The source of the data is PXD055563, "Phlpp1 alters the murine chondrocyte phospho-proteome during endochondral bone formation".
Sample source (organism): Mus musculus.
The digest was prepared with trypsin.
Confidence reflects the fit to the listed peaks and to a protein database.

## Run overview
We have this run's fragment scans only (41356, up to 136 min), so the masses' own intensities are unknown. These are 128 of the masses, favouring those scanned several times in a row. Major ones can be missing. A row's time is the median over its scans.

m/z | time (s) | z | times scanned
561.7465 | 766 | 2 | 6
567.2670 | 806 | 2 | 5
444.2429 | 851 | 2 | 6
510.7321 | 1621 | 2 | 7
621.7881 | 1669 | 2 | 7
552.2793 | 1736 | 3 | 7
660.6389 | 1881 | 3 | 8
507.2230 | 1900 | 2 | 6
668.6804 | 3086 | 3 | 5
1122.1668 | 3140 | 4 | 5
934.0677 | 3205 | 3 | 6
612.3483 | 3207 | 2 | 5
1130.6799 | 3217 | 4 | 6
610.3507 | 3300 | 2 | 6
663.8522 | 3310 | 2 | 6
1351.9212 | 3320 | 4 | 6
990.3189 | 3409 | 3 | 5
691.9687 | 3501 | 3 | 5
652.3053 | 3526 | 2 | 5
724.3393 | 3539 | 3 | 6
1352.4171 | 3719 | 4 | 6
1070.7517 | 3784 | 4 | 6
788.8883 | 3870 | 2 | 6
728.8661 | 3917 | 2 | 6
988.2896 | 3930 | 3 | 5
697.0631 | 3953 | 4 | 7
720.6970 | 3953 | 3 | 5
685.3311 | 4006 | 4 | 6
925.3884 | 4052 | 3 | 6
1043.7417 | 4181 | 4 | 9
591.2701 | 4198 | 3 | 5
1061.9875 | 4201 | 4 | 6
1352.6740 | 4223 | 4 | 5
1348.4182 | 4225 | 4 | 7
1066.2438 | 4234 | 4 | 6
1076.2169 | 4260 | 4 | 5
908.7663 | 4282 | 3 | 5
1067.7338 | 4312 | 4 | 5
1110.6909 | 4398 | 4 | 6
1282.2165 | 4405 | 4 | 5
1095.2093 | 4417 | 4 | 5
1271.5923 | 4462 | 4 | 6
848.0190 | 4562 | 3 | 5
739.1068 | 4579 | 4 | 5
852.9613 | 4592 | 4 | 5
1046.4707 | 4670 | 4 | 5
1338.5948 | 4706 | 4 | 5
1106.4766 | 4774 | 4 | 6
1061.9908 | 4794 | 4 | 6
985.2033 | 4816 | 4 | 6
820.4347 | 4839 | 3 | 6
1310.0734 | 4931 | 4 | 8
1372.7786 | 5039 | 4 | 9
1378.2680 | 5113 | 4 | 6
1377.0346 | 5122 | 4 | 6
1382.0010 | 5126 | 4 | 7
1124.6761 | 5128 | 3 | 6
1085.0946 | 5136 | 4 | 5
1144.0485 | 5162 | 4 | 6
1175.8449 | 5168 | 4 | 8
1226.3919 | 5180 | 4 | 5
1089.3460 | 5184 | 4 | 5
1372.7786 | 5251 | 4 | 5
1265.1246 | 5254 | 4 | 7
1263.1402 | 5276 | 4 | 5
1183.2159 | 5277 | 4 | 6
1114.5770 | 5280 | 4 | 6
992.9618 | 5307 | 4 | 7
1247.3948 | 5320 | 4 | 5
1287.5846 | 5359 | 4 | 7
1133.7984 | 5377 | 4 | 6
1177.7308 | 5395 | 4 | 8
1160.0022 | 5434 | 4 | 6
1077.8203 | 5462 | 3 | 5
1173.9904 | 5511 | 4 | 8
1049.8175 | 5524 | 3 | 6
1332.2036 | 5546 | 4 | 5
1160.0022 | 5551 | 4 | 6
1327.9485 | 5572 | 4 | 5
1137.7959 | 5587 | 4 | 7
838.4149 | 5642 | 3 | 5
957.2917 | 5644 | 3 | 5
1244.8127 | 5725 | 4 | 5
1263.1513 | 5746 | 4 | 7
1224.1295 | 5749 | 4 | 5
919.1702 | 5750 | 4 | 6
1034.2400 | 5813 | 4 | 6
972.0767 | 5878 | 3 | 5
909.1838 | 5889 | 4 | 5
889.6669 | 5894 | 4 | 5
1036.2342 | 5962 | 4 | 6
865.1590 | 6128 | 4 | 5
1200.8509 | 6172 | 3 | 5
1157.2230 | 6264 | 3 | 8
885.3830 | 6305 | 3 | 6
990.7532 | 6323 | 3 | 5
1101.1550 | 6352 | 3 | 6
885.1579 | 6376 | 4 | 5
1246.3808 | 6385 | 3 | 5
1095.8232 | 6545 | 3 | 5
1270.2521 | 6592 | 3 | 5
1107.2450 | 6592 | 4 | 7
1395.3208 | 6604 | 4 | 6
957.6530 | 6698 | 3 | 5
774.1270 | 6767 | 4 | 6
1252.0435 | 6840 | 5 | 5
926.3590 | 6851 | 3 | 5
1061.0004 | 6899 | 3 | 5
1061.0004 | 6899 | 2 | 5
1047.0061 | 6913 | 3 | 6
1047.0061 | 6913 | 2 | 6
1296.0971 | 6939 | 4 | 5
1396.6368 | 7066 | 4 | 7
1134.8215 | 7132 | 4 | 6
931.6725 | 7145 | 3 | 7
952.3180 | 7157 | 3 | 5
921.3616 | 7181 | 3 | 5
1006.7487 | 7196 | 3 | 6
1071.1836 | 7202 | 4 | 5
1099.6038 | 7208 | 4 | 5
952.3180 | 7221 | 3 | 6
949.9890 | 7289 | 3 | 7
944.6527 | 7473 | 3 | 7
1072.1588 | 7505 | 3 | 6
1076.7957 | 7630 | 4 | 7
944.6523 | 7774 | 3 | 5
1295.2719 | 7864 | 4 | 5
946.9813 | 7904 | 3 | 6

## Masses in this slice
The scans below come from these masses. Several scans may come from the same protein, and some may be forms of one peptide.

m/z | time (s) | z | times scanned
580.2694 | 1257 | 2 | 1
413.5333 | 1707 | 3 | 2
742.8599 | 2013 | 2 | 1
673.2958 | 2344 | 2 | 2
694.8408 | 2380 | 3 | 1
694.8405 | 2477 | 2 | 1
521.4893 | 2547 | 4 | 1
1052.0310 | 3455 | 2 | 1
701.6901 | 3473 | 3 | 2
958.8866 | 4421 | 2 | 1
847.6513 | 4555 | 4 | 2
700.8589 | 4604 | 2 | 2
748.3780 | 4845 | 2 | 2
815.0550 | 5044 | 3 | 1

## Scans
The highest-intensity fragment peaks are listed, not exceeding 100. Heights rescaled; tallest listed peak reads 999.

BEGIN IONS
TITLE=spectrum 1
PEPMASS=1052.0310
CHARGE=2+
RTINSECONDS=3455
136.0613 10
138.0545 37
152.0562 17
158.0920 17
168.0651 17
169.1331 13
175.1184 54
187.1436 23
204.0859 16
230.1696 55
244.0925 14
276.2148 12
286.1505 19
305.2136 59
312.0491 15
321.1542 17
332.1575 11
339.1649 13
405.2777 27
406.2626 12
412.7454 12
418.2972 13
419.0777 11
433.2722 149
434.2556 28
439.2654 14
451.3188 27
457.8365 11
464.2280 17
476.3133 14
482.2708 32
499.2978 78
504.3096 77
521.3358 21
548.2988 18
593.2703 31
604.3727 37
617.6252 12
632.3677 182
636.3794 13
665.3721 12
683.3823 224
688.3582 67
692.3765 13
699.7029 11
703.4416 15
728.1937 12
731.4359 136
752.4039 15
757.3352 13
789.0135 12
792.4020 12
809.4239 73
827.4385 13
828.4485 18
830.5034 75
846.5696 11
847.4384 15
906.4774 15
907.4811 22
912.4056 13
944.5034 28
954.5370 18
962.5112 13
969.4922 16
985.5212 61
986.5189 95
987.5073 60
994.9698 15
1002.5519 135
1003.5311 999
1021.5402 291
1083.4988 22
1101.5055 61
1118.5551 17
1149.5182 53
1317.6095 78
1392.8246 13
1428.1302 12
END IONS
Sequences that fit:
1) [TMTpro]-QAQVVGDPPGS[Phospho]PSPVQR	98%
Explained peaks: y1 175.1184, y4 499.2978, y6 683.3823, y10 1101.5055, b1 433.2722, b2 504.3096, b3 632.3677, b4 731.4359, b5 830.5034, b7 1002.5519, y1-NH3 158.0920, y2-NH3 286.1505, y4-NH3 482.2708, y6-H2O 665.3721, y7-H3PO4 752.4039, y8-H3PO4 809.4239, y9-H3PO4 906.4774, y10-H3PO4 1003.5311, y10-H2O 1083.4988, y11-H3PO4 1118.5551, b7-NH3 985.5212, a1 405.2777, a2 476.3133, a3 604.3727, a4 703.4416, cleaved tag 305.2136

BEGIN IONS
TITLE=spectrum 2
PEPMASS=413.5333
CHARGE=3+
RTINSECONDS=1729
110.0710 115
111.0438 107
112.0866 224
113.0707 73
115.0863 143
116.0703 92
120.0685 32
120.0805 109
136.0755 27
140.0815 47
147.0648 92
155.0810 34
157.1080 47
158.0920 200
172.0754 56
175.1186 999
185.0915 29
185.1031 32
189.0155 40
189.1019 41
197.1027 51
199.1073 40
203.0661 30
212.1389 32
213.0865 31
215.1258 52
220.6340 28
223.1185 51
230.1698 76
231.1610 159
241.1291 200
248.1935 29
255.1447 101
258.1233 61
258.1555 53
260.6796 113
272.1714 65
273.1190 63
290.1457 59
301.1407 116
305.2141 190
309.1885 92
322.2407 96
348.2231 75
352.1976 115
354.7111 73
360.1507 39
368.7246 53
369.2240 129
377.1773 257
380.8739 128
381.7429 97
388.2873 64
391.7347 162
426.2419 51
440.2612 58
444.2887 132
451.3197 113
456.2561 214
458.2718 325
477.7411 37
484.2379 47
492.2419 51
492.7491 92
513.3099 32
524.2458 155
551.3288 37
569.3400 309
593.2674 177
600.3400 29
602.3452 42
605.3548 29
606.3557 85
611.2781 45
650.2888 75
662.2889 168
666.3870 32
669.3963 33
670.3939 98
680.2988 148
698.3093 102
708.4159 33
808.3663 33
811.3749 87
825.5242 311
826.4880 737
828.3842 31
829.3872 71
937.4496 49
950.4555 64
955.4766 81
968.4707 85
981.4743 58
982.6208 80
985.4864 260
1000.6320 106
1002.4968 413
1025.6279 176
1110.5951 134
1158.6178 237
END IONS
Sequences that fit:
1) [TMTpro]-RS[Phospho]SFSDR	65%
2) [TMTpro]-RSS[Phospho]FSDR	35%
Explained peaks, assuming the first: y1 175.1186, y2 290.1457, y3 377.1773, y4 524.2458, y5 611.2781, b1 2+ 231.1610, y1-H2O 157.1080, y1-NH3 158.0920, y2-NH3 273.1190, y3-NH3 360.1507, y5-H2O 593.2674, y6-H3PO4 680.2988, b3-H3PO4 2+ 309.1885, b5-H3PO4 2+ 426.2419, p-H3PO4 3+ 380.8739, immonium R-NH3 112.0866, immonium F 120.0805, cleaved tag 305.2141

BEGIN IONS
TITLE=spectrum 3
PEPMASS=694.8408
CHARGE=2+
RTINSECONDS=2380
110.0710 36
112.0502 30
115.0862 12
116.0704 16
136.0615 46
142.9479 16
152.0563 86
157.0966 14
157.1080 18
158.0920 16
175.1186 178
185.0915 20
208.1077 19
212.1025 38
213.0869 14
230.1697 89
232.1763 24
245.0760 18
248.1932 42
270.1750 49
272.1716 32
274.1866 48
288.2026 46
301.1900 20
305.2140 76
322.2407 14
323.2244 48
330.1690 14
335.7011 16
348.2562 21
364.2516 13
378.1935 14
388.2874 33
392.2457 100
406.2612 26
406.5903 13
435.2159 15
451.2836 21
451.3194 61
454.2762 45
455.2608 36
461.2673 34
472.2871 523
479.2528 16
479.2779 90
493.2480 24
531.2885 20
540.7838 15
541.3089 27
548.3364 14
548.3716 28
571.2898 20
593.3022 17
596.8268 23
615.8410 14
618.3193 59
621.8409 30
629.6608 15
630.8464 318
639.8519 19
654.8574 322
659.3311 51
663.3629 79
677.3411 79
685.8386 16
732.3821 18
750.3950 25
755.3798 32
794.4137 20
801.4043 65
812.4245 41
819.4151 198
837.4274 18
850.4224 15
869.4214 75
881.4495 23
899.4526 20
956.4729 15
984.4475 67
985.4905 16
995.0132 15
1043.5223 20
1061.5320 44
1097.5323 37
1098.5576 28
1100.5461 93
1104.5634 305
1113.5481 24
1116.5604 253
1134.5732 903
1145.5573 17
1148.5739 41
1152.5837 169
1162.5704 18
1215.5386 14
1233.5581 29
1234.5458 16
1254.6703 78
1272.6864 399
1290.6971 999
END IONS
Sequences that fit:
1) [TMTpro]-SSPSSS[Phospho]PSLR	98%
Explained peaks: y1 175.1186, y2 288.2026, y4 472.2871, b1 392.2457, b2 479.2779, b4 663.3629, b5 750.3950, y1-H2O 157.1080, y1-NH3 158.0920, y4-H2O 454.2762, y4-NH3 455.2608, y5-H3PO4 541.3089, y8-H3PO4 812.4245, y9-H3PO4 899.4526, b2-H2O 461.2673, b5-H2O 732.3821, b6-H3PO4 819.4151, a1 364.2516, a2 451.2836, a3 548.3364, p-H2O 2+ 685.8386, cleaved tag 305.2140

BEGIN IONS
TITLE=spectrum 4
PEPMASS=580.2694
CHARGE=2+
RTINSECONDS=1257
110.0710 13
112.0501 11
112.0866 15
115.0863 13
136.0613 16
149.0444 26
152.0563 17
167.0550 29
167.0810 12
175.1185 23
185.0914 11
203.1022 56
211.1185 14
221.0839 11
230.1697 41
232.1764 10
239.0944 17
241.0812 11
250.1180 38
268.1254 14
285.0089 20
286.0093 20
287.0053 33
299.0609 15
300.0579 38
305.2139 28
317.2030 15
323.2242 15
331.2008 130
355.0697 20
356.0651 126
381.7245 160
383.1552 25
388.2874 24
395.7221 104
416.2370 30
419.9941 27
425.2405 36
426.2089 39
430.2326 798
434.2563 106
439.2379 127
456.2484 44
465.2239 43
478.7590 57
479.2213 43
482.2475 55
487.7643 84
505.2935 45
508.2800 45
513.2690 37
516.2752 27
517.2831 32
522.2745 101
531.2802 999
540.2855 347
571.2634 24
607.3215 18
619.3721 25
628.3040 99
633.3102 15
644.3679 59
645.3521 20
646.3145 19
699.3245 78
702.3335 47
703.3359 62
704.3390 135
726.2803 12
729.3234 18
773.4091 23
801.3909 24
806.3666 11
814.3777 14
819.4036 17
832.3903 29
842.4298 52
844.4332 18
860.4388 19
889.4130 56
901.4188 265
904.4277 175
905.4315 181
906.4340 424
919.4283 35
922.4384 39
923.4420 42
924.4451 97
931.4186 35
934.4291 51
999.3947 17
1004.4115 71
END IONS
Sequences that fit:
1) [TMTpro]-EARES[Phospho]PS	98%
Explained peaks: y2 203.1022, y6 726.2803, b1 434.2563, b2 505.2935, b4 2+ 395.7221, b5 2+ 479.2213, y2-H2O 185.0914, y6-H3PO4 628.3040, b3-NH3 644.3679, b4-NH3 773.4091, b5-H3PO4 2+ 430.2326, b6-H3PO4 2+ 478.7590, p-H3PO4 2+ 531.2802, p-H2O 2+ 571.2634, immonium R-NH3 112.0866, cleaved tag 305.2139

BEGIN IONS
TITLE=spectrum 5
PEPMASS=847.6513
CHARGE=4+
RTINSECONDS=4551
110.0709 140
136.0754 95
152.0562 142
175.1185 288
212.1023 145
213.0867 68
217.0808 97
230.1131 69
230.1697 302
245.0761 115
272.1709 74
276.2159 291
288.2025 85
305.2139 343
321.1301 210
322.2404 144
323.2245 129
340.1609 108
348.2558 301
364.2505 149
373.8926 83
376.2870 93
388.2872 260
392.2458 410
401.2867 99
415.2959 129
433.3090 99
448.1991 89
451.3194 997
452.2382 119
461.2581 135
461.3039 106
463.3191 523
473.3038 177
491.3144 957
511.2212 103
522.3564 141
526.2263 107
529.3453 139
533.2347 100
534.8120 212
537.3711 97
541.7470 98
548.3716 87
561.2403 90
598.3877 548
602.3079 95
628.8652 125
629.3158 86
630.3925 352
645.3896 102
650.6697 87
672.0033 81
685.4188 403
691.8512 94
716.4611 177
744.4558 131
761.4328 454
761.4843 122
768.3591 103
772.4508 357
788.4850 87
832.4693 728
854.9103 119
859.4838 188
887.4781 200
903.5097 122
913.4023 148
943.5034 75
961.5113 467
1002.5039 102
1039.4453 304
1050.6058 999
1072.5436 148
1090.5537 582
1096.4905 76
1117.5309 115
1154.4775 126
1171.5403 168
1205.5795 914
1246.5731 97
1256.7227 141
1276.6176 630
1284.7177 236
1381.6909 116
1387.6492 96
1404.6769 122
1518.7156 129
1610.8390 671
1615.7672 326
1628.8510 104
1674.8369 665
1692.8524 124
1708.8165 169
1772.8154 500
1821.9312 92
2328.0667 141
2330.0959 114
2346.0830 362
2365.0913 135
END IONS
Sequences that fit:
1) [TMTpro]-EK[TMTpro]DS[Phospho]PHM[Oxidation]QDPNQADEEAMTQIIR	99%
Explained peaks: y1 175.1185, y2 288.2025, y3 401.2867, y4 529.3453, y5 630.3925, y6 761.4328, y7 832.4693, y8 961.5113, y9 1090.5537, y10 1205.5795, y11 1276.6176, y12 1404.6769, y13 1518.7156, y14 1615.7672, b6 2+ 691.8512, b9 1772.8154, y8-H2O 943.5034, y9-H2O 1072.5436, y12-NH3 1387.6492, b4-H3PO4 1050.6058, b6-H3PO4 1284.7177, b9-H3PO4 1674.8369, b9-CH4SO 1708.8165, int(PNQ) 340.1609, int(PNQAD) 526.2263, immonium H 110.0709, cleaved tag 305.2139

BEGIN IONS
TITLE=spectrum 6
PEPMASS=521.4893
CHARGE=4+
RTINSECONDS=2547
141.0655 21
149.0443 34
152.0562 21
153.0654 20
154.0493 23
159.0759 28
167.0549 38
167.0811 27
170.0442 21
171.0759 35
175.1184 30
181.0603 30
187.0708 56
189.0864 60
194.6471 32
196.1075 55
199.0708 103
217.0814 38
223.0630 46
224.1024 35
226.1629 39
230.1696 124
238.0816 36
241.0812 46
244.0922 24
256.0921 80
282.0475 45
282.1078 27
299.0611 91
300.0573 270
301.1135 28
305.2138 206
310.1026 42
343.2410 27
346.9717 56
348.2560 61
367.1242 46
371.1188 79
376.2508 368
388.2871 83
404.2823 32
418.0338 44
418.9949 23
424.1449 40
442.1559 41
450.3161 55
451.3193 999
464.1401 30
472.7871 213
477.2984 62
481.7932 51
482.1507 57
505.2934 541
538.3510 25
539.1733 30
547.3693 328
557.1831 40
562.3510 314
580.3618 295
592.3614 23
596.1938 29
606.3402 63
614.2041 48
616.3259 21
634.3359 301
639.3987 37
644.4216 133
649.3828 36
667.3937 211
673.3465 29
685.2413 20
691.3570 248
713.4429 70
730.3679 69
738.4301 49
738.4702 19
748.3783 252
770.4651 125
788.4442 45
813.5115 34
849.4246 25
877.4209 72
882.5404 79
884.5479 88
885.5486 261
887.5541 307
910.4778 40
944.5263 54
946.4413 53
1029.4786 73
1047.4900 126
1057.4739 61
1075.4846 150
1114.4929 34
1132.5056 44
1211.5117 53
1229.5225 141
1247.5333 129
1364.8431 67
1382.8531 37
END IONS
Sequences that fit:
1) [TMTpro]-AEEGGES[Phospho]EGDASEK[TMTpro]	99%
Explained peaks: y1 451.3193, y1 2+ 226.1629, y2 580.3618, y3 667.3937, y4 738.4301, y6 910.4778, b1 376.2508, b2 505.2934, b3 634.3359, b4 691.3570, b5 748.3783, b6 877.4209, y2-H2O 562.3510, y3-H2O 649.3828, b3-H2O 616.3259, b4-H2O 673.3465, b5-H2O 730.3679, b7-H3PO4 946.4413, b8-H3PO4 1075.4846, b9-H3PO4 1132.5056, b10-H3PO4 1247.5333, a1 348.2560, a2 477.2984, a3 606.3402, a6 849.4246, int(AS-H2O) 141.0655, int(AS) 159.0759, int(EG) 187.0708, int(SE-CO) 189.0864, int(SE-H2O) 199.0708, int(SE) 217.0814, int(EGG) 244.0922, cleaved tag 305.2138

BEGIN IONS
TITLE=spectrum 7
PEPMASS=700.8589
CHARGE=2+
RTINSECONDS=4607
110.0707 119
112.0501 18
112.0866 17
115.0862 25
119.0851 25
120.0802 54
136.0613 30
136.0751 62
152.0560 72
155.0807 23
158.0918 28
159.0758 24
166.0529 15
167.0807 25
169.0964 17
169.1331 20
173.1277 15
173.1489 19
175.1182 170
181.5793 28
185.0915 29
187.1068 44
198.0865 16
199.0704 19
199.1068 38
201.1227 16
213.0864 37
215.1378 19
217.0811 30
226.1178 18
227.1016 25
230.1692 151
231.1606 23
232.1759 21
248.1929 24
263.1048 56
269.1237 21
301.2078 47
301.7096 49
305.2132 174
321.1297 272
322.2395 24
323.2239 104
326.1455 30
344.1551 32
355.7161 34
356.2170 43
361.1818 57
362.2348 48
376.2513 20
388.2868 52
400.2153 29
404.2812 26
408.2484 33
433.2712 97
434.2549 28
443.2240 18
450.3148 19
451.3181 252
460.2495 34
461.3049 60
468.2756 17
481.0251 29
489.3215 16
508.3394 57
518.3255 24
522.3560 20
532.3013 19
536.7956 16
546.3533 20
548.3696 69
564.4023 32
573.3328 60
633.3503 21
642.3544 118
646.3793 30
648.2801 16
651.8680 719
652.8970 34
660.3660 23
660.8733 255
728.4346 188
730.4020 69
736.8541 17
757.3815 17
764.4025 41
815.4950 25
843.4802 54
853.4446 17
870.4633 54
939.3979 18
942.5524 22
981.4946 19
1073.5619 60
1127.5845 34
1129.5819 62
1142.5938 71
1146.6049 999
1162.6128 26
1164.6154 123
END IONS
Sequences that fit:
1) [TMTpro]-QLDS[Phospho]IVGER	99%
Explained peaks: y1 175.1182, y3 361.1818, y4 460.2495, y5 573.3328, b1 433.2712, b2 546.3533, y1-NH3 158.0918, y3-NH3 344.1551, y4-NH3 443.2240, y6-H3PO4 642.3544, y7-H3PO4 757.3815, y8-H3PO4 870.4633, b4-H3PO4 730.4020, b5-H3PO4 843.4802, b6-H3PO4 942.5524, p-H3PO4 2+ 651.8680, immonium R-NH3 112.0866, cleaved tag 305.2132

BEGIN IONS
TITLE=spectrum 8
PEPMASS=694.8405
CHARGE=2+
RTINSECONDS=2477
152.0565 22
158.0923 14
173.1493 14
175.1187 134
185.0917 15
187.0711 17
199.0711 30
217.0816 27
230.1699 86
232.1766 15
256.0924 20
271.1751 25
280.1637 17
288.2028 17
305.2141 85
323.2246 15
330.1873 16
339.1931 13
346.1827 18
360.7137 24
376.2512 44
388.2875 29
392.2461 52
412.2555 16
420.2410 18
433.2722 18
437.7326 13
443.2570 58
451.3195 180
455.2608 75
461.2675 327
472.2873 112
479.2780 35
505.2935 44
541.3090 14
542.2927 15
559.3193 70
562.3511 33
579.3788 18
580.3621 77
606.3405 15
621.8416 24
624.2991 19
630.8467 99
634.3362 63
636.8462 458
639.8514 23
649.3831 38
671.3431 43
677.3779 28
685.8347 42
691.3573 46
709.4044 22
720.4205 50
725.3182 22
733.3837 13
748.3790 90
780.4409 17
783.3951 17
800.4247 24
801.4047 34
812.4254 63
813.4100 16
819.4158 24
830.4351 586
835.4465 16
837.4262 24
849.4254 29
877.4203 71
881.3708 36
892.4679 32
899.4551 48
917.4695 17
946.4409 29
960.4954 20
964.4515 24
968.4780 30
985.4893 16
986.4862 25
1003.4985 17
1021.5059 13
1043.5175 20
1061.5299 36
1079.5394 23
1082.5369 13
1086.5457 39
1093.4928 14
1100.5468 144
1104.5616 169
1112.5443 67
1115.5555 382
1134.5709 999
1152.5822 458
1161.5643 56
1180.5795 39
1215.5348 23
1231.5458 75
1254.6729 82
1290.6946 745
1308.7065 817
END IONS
Same precursor as scan 3, but 2 min later. A modification may sit on another residue here, which would move the fragments between the two sites. The peaks in common include that scan's b1, y1, y2 and y4.
Sequences that fit:
1) [TMTpro]-SS[Phospho]PSSSPSLR	98%
Explained peaks: y1 175.1187, y2 288.2028, y4 472.2873, y5 559.3193, y5 2+ 280.1637, y7 733.3837, y8 830.4351, b1 392.2461, y1-NH3 158.0923, y2-NH3 271.1751, y4-NH3 455.2608, y5-H2O 541.3090, y5-NH3 542.2927, y8-H2O 812.4254, y8-NH3 813.4100, y9-H3PO4 899.4551, b2-H3PO4 461.2675, b4-H2O 725.3182, b6-H3PO4 819.4158, b8-H3PO4 1003.4985, p-H2O 2+ 685.8347, cleaved tag 305.2141

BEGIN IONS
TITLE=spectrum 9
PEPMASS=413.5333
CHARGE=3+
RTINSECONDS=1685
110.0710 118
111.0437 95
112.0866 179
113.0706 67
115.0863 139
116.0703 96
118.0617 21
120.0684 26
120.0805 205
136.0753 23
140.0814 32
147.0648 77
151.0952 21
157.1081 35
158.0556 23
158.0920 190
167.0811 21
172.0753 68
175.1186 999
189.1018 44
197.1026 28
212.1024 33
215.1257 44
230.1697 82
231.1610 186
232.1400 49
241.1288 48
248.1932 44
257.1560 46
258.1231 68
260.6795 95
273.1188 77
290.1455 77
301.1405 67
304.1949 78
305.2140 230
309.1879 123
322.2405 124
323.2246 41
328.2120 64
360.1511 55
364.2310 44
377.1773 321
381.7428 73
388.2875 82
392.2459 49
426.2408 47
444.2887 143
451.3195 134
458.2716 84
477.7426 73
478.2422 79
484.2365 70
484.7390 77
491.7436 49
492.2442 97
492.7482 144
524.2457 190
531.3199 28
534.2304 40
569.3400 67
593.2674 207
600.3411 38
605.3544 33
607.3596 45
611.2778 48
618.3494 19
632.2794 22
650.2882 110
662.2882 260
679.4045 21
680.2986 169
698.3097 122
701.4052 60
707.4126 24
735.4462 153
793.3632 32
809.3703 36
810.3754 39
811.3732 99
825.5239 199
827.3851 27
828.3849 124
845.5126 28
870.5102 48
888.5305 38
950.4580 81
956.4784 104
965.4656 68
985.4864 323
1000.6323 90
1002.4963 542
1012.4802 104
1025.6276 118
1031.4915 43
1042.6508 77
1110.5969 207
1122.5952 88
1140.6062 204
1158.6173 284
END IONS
Sequences that fit:
1) [TMTpro]-RSS[Phospho]FSDR	70%
2) [TMTpro]-RS[Phospho]SFSDR	25%
Explained peaks, assuming the first: y1 175.1186, y2 290.1455, y3 377.1773, y4 524.2457, b1 2+ 231.1610, y1-H2O 157.1081, y1-NH3 158.0920, y2-NH3 273.1188, y3-NH3 360.1511, y5-H3PO4 593.2674, y6-H3PO4 680.2986, b2-NH3 531.3199, b3-H3PO4 2+ 309.1879, b5-H3PO4 2+ 426.2408, immonium R-NH3 112.0866, immonium F 120.0805, cleaved tag 305.2140

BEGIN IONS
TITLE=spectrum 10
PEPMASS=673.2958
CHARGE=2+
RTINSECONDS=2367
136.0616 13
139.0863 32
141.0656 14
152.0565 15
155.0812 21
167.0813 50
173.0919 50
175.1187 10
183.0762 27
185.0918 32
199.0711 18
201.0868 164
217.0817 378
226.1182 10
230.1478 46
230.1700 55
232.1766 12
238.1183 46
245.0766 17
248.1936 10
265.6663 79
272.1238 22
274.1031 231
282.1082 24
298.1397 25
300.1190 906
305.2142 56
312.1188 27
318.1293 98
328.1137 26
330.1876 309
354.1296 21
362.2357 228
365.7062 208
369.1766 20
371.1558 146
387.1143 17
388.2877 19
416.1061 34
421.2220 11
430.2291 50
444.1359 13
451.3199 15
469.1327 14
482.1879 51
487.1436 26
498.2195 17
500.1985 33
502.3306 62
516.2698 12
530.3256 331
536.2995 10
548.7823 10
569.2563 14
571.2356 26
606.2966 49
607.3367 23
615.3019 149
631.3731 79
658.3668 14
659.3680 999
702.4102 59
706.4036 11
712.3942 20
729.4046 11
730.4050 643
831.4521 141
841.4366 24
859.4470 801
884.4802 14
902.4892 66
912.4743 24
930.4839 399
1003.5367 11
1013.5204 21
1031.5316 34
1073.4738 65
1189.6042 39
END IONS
Sequences that fit:
1) [TMTpro]-GPAEAEATT[Phospho]D	99%
Explained peaks: y3 416.1061, y4 487.1436, b1 362.2357, b3 530.3256, b4 659.3680, b5 730.4050, b6 859.4470, b7 930.4839, b8 1031.5316, y2-H3PO4 217.0817, y3-H3PO4 318.1293, y4-H2O 469.1327, b5-H2O 712.3942, b6-H2O 841.4366, b7-H2O 912.4743, b8-H2O 1013.5204, a3 502.3306, a4 631.3731, a5 702.4102, a6 831.4521, a7 902.4892, a8 1003.5367, int(AT-H2O) 155.0812, int(AT) 173.0919, int(AE-H2O) 183.0762, int(AE) 201.0868, int(AEA) 272.1238, int(PAE) 298.1397, int(PAEA) 369.1766, int(PAEAE) 498.2195, int(PAEAEA) 569.2563, cleaved tag 305.2142

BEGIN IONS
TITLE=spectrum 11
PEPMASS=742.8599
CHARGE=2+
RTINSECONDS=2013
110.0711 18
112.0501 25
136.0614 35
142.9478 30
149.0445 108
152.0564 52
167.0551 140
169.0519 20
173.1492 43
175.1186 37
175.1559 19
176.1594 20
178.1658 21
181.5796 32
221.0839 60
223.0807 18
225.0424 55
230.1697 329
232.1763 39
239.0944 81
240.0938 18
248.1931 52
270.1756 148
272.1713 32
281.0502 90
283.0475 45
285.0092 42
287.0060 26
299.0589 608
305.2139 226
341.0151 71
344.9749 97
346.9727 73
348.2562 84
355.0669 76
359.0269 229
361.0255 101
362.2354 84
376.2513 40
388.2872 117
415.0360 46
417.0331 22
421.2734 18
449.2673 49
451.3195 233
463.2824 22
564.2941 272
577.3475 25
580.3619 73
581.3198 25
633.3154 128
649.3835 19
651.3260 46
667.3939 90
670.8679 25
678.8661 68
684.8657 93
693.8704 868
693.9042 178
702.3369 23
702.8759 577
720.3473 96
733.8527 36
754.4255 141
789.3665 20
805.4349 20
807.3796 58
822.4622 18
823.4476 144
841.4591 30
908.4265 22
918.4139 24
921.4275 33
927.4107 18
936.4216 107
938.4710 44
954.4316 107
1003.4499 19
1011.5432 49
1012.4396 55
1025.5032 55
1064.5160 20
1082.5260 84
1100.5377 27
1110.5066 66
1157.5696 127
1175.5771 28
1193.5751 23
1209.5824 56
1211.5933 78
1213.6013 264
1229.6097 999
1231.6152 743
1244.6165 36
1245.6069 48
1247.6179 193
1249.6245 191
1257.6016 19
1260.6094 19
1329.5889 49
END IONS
Sequences that fit:
1) [TMTpro]-GSDS[Phospho]SSEK[TMTpro]	80%
2) [TMTpro]-GSDSS[Phospho]SEK[TMTpro]	20%
Explained peaks, assuming the first: y1 451.3195, y2 580.3619, y3 667.3939, y4 754.4255, y5 921.4275, b1 362.2354, b2 449.2673, b3 564.2941, y3-H2O 649.3835, y5-H3PO4 823.4476, y6-H3PO4 938.4710, y7-H3PO4 1025.5032, b4-H3PO4 633.3154, b5-H3PO4 720.3473, b6-H3PO4 807.3796, b7-H3PO4 936.4216, a2 421.2734, p-H3PO4 2+ 693.8704, p-H2O 2+ 733.8527, cleaved tag 305.2139

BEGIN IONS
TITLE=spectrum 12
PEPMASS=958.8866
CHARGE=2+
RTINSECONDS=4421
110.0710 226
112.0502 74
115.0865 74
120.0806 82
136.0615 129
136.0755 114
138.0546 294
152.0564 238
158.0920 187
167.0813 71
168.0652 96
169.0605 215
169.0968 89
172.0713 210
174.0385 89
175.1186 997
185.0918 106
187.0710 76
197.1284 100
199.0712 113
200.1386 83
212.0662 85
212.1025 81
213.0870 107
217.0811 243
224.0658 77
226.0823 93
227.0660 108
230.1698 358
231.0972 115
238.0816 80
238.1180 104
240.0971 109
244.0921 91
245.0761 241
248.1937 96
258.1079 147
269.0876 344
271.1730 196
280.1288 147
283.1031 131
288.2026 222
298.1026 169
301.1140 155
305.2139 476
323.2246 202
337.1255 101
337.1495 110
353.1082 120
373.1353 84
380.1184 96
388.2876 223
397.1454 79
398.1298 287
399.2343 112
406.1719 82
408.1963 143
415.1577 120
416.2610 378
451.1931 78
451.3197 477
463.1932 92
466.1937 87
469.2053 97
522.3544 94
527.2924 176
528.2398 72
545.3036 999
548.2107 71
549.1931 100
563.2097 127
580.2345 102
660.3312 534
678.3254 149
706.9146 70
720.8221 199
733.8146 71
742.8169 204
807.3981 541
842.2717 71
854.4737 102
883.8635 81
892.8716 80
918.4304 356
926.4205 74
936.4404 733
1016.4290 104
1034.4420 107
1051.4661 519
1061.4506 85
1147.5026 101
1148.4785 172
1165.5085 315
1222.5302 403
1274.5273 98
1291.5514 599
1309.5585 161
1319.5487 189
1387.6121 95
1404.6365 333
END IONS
Sequences that fit:
1) [Acetyl]-SGNNLS[Phospho]GNDEFDEQLR	99%
Explained peaks: y1 175.1186, y2 288.2026, y3 416.2610, y4 545.3036, y5 660.3312, y6 807.3981, y7 936.4404, y8 1051.4661, y9 1165.5085, y10 1222.5302, b2 187.0710, b3 301.1140, b4 415.1577, b5 528.2398, y1-NH3 158.0920, y2-NH3 271.1730, y3-NH3 399.2343, y4-H2O 527.2924, y7-H2O 918.4304, y8-NH3 1034.4420, y9-H2O 1147.5026, y9-NH3 1148.4785, y11-H3PO4 1291.5514, y12-H3PO4 1404.6365, b2-H2O 169.0605, b3-H2O 283.1031, b4-H2O 397.1454, b4-NH3 398.1298, int(GN) 172.0713, int(DE-CO) 217.0811, int(DE-H2O) 227.0660, int(EQ-H2O) 240.0971, int(DE) 245.0761, int(EQ) 258.1079, int(DEQ) 373.1353, immonium F 120.0806

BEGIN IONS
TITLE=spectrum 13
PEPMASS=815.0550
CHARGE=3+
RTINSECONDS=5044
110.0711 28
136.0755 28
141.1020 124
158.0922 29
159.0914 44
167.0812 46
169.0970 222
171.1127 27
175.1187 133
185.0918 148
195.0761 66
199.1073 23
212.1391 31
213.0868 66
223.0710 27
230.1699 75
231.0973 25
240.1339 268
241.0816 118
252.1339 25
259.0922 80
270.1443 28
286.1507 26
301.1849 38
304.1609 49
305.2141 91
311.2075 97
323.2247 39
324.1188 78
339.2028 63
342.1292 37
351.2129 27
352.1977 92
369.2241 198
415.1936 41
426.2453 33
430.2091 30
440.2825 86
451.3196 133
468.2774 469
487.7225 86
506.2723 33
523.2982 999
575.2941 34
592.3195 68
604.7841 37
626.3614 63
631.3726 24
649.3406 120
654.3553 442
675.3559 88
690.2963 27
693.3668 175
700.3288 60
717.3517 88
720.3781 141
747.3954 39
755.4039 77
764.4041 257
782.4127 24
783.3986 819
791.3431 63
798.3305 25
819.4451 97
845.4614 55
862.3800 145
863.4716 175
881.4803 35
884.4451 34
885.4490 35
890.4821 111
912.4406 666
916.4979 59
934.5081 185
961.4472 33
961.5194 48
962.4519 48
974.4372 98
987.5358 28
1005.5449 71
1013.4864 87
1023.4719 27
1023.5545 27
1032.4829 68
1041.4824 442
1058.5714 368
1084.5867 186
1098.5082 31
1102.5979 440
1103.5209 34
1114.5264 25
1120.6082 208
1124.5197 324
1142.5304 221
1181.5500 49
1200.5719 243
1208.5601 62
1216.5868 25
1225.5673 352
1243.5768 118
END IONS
Sequences that fit:
1) [TMTpro]-YWEEETTPAAVATS[Phospho]PGPPR	99%
Explained peaks: y1 175.1187, y3 369.2241, y4 426.2453, y5 523.2982, y6 690.2963, y7 791.3431, y8 862.3800, y9 961.4472, y10 1032.4829, y11 1103.5209, y12 1200.5719, b1 468.2774, b2 654.3553, b3 783.3986, b4 912.4406, b5 1041.4824, b6 1142.5304, b7 1243.5768, y1-NH3 158.0922, y3-H2O 351.2129, y3-NH3 352.1977, y5-NH3 506.2723, y6-H3PO4 592.3195, y7-H3PO4 693.3668, y8-H3PO4 764.4041, y9-H3PO4 863.4716, y10-H3PO4 934.5081, y11-H3PO4 1005.5449, y12-H3PO4 1102.5979, b5-H2O 1023.4719, b6-H2O 1124.5197, b7-H2O 1225.5673, a1 440.2825, a2 626.3614, a3 755.4039, a4 884.4451, a5 1013.4864, int(PA-CO) 141.1020, int(PA) 169.0970, int(AV) 171.1127, int(TP) 199.1073, int(ET-H2O) 213.0868, int(ET) 231.0973, int(PAA) 240.1339, int(EE-H2O) 241.0816, int(PGP) 252.1339, int(EE) 259.0922, int(TPA) 270.1443, int(PAAV) 339.2028, immonium Y 136.0755, immonium W 159.0914, cleaved tag 305.2141, a4 13C 885.4490

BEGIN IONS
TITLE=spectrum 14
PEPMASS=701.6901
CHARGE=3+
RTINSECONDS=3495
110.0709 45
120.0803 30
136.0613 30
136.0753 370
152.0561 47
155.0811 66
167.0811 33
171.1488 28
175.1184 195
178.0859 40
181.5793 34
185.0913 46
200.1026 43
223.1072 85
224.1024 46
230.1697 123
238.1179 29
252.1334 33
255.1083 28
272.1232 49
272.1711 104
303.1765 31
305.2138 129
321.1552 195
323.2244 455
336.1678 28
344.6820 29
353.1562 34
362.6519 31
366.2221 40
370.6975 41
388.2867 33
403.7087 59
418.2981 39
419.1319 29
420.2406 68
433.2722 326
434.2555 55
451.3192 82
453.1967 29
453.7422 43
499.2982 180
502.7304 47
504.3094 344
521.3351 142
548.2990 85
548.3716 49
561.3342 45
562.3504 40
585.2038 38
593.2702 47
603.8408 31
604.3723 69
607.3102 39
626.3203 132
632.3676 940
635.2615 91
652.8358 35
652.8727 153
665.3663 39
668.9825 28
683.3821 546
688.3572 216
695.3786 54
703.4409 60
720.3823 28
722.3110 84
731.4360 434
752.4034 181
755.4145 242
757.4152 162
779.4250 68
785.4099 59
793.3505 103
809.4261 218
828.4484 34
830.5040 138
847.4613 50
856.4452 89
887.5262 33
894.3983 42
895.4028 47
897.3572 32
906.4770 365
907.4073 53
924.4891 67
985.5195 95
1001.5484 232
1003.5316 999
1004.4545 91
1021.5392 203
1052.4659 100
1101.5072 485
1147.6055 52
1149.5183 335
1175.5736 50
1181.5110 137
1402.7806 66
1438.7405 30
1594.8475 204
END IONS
Same neutral mass as scan 1, at another charge. The peaks in common include that scan's b2, b3, b4, b5, y1, y4, y6 and y10.
Sequences that fit:
1) [TMTpro]-QAQVVGDPPGS[Phospho]PSPVQR	98%
Explained peaks: y1 175.1184, y2 303.1765, y4 499.2982, y6 683.3821, y8 907.4073, y9 1004.4545, y9 2+ 502.7304, y10 1101.5072, b1 433.2722, b2 504.3094, b3 632.3676, b4 731.4360, b5 830.5040, b6 887.5262, y6-H2O 665.3663, y7-H3PO4 752.4034, y8-H3PO4 809.4261, y9-H3PO4 906.4770, y9-H3PO4 2+ 453.7422, y10-H3PO4 1003.5316, y12-H3PO4 1175.5736, b7-NH3 985.5195, a3 604.3723, a4 703.4409, int(PG) 155.0811, int(PS-H2O) 167.0811, int(PS) 185.0913, int(AQ) 200.1026, int(PPG) 252.1334, int(VGD) 272.1232, int(PPGS[Phospho]) 419.1319, cleaved tag 305.2138

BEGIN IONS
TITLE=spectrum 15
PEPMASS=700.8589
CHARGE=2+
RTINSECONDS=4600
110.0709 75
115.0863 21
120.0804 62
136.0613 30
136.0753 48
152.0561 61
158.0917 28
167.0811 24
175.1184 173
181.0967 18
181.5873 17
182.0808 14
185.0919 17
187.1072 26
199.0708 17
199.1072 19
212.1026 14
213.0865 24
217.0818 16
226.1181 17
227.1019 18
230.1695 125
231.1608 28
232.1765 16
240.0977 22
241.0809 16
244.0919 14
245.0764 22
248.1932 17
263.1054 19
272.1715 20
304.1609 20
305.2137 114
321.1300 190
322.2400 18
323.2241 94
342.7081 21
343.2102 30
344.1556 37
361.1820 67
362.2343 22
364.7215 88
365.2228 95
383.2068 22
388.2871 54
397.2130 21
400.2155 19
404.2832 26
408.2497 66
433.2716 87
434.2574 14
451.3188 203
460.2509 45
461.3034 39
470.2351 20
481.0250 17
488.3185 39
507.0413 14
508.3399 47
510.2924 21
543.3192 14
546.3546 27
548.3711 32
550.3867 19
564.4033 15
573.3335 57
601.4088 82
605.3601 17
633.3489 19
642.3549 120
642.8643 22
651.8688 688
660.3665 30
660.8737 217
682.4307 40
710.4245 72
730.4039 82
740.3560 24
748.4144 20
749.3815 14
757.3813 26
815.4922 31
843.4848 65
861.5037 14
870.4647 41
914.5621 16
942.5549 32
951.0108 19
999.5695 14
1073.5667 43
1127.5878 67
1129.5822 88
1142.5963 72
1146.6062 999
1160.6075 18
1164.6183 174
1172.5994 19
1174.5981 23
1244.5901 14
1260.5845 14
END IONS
The same precursor as scan 7 and at about the same time. The peaks in common include that scan's b1, b2, y1, y3, y4 and y5.
Sequences that fit:
1) [TMTpro]-QLDS[Phospho]IVGER	99%
Explained peaks: y1 175.1184, y2 304.1609, y3 361.1820, y4 460.2509, y5 573.3335, b1 433.2716, b2 546.3546, y1-NH3 158.0917, y3-NH3 344.1556, y6-H3PO4 642.3549, y7-H3PO4 757.3813, y8-H3PO4 870.4647, b4-H3PO4 730.4039, b5-H3PO4 843.4848, b6-H3PO4 942.5549, b7-H3PO4 999.5695, p-H3PO4 2+ 651.8688, cleaved tag 305.2137

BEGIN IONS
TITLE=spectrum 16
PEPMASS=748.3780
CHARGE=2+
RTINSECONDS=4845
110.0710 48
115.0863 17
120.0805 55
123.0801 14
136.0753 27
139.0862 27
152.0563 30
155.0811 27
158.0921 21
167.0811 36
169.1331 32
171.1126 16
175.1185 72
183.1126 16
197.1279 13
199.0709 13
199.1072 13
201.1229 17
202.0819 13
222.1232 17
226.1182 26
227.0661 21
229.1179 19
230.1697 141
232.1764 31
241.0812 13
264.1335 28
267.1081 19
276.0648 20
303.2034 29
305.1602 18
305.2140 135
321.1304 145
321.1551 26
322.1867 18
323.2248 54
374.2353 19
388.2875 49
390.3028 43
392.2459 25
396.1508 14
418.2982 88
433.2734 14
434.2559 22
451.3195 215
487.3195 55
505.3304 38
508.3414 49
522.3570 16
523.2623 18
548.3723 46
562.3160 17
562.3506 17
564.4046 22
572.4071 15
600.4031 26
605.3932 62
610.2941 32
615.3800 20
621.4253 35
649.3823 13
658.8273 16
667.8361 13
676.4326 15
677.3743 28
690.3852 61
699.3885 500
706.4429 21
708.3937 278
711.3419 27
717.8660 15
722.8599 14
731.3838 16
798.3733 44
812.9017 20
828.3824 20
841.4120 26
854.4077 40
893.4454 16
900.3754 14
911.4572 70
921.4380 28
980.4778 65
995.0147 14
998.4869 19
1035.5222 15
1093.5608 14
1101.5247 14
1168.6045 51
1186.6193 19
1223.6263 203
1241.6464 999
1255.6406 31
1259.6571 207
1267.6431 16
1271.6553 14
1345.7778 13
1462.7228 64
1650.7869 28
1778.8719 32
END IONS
Sequences that fit:
1) [TMTpro]-IS[Phospho]ISTSGGSFR	99%
Explained peaks: y1 175.1185, y2 322.1867, y5 523.2623, y6 610.2941, y7 711.3419, y8 798.3733, y9 911.4572, b1 418.2982, y1-NH3 158.0921, y2-NH3 305.1602, y9-H2O 893.4454, y10-H3PO4 980.4778, b2-H3PO4 487.3195, b3-H3PO4 600.4031, a1 390.3028, p-H3PO4 2+ 699.3885, int(SGG) 202.0819, immonium F 120.0805, cleaved tag 305.2140

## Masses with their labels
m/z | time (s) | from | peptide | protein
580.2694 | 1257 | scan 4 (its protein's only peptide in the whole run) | [TMTpro]-EARES[Phospho]PS | Lrpprc (rests on one peptide)
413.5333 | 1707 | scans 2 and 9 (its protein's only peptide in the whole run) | [TMTpro]-RSS[Phospho]FSDR (site uncertain) | Medag (rests on one peptide)
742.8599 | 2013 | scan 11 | [TMTpro]-GSDS[Phospho]SSEK[TMTpro] (site uncertain) | Gramd1a
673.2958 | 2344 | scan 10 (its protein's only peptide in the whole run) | [TMTpro]-GPAEAEATT[Phospho]D | Twf1 (rests on one peptide)
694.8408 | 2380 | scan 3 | [TMTpro]-SSPSSS[Phospho]PSLR | Gramd1a
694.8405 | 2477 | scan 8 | [TMTpro]-SS[Phospho]PSSSPSLR | Gramd1a
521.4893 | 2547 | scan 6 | [TMTpro]-AEEGGES[Phospho]EGDASEK[TMTpro] | Htatsf1
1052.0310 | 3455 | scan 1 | [TMTpro]-QAQVVGDPPGS[Phospho]PSPVQR | Myo9b
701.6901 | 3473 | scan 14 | [TMTpro]-QAQVVGDPPGS[Phospho]PSPVQR | Myo9b
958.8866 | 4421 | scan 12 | [Acetyl]-SGNNLS[Phospho]GNDEFDEQLR | Htatsf1
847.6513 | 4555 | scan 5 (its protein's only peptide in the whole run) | [TMTpro]-EK[TMTpro]DS[Phospho]PHM[Oxidation]QDPNQADEEAMTQIIR | Nfya (rests on one peptide)
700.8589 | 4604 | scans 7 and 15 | [TMTpro]-QLDS[Phospho]IVGER | KRT5 of Homo sapiens (or a close relative), a contaminant
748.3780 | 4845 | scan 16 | [TMTpro]-IS[Phospho]ISTSGGSFR | KRT5 of Homo sapiens (or a close relative), a contaminant
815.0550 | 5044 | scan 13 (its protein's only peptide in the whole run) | [TMTpro]-YWEEETTPAAVATS[Phospho]PGPPR | Wdr46 (rests on one peptide)

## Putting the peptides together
- Scans 3, 8 and 11: 2 peptides of Protein Aster-A (Gramd1a, Q8VEF1). These scans cover residues 11-20 and 46-53 of its 722 residues.
- Scans 6 and 12: 2 peptides of 17S U2 SnRNP complex component HTATSF1 (Htatsf1, Q8BGC0). These scans cover residues 2-17 and 435-448 of its 757 residues.
- Scans 7, 15 and 16: 2 peptides of Keratin, type II cytoskeletal 5 (KRT5, P13647, Homo sapiens), a common contaminant. These scans cover residues 74-84 and 229-237 of its 590 residues.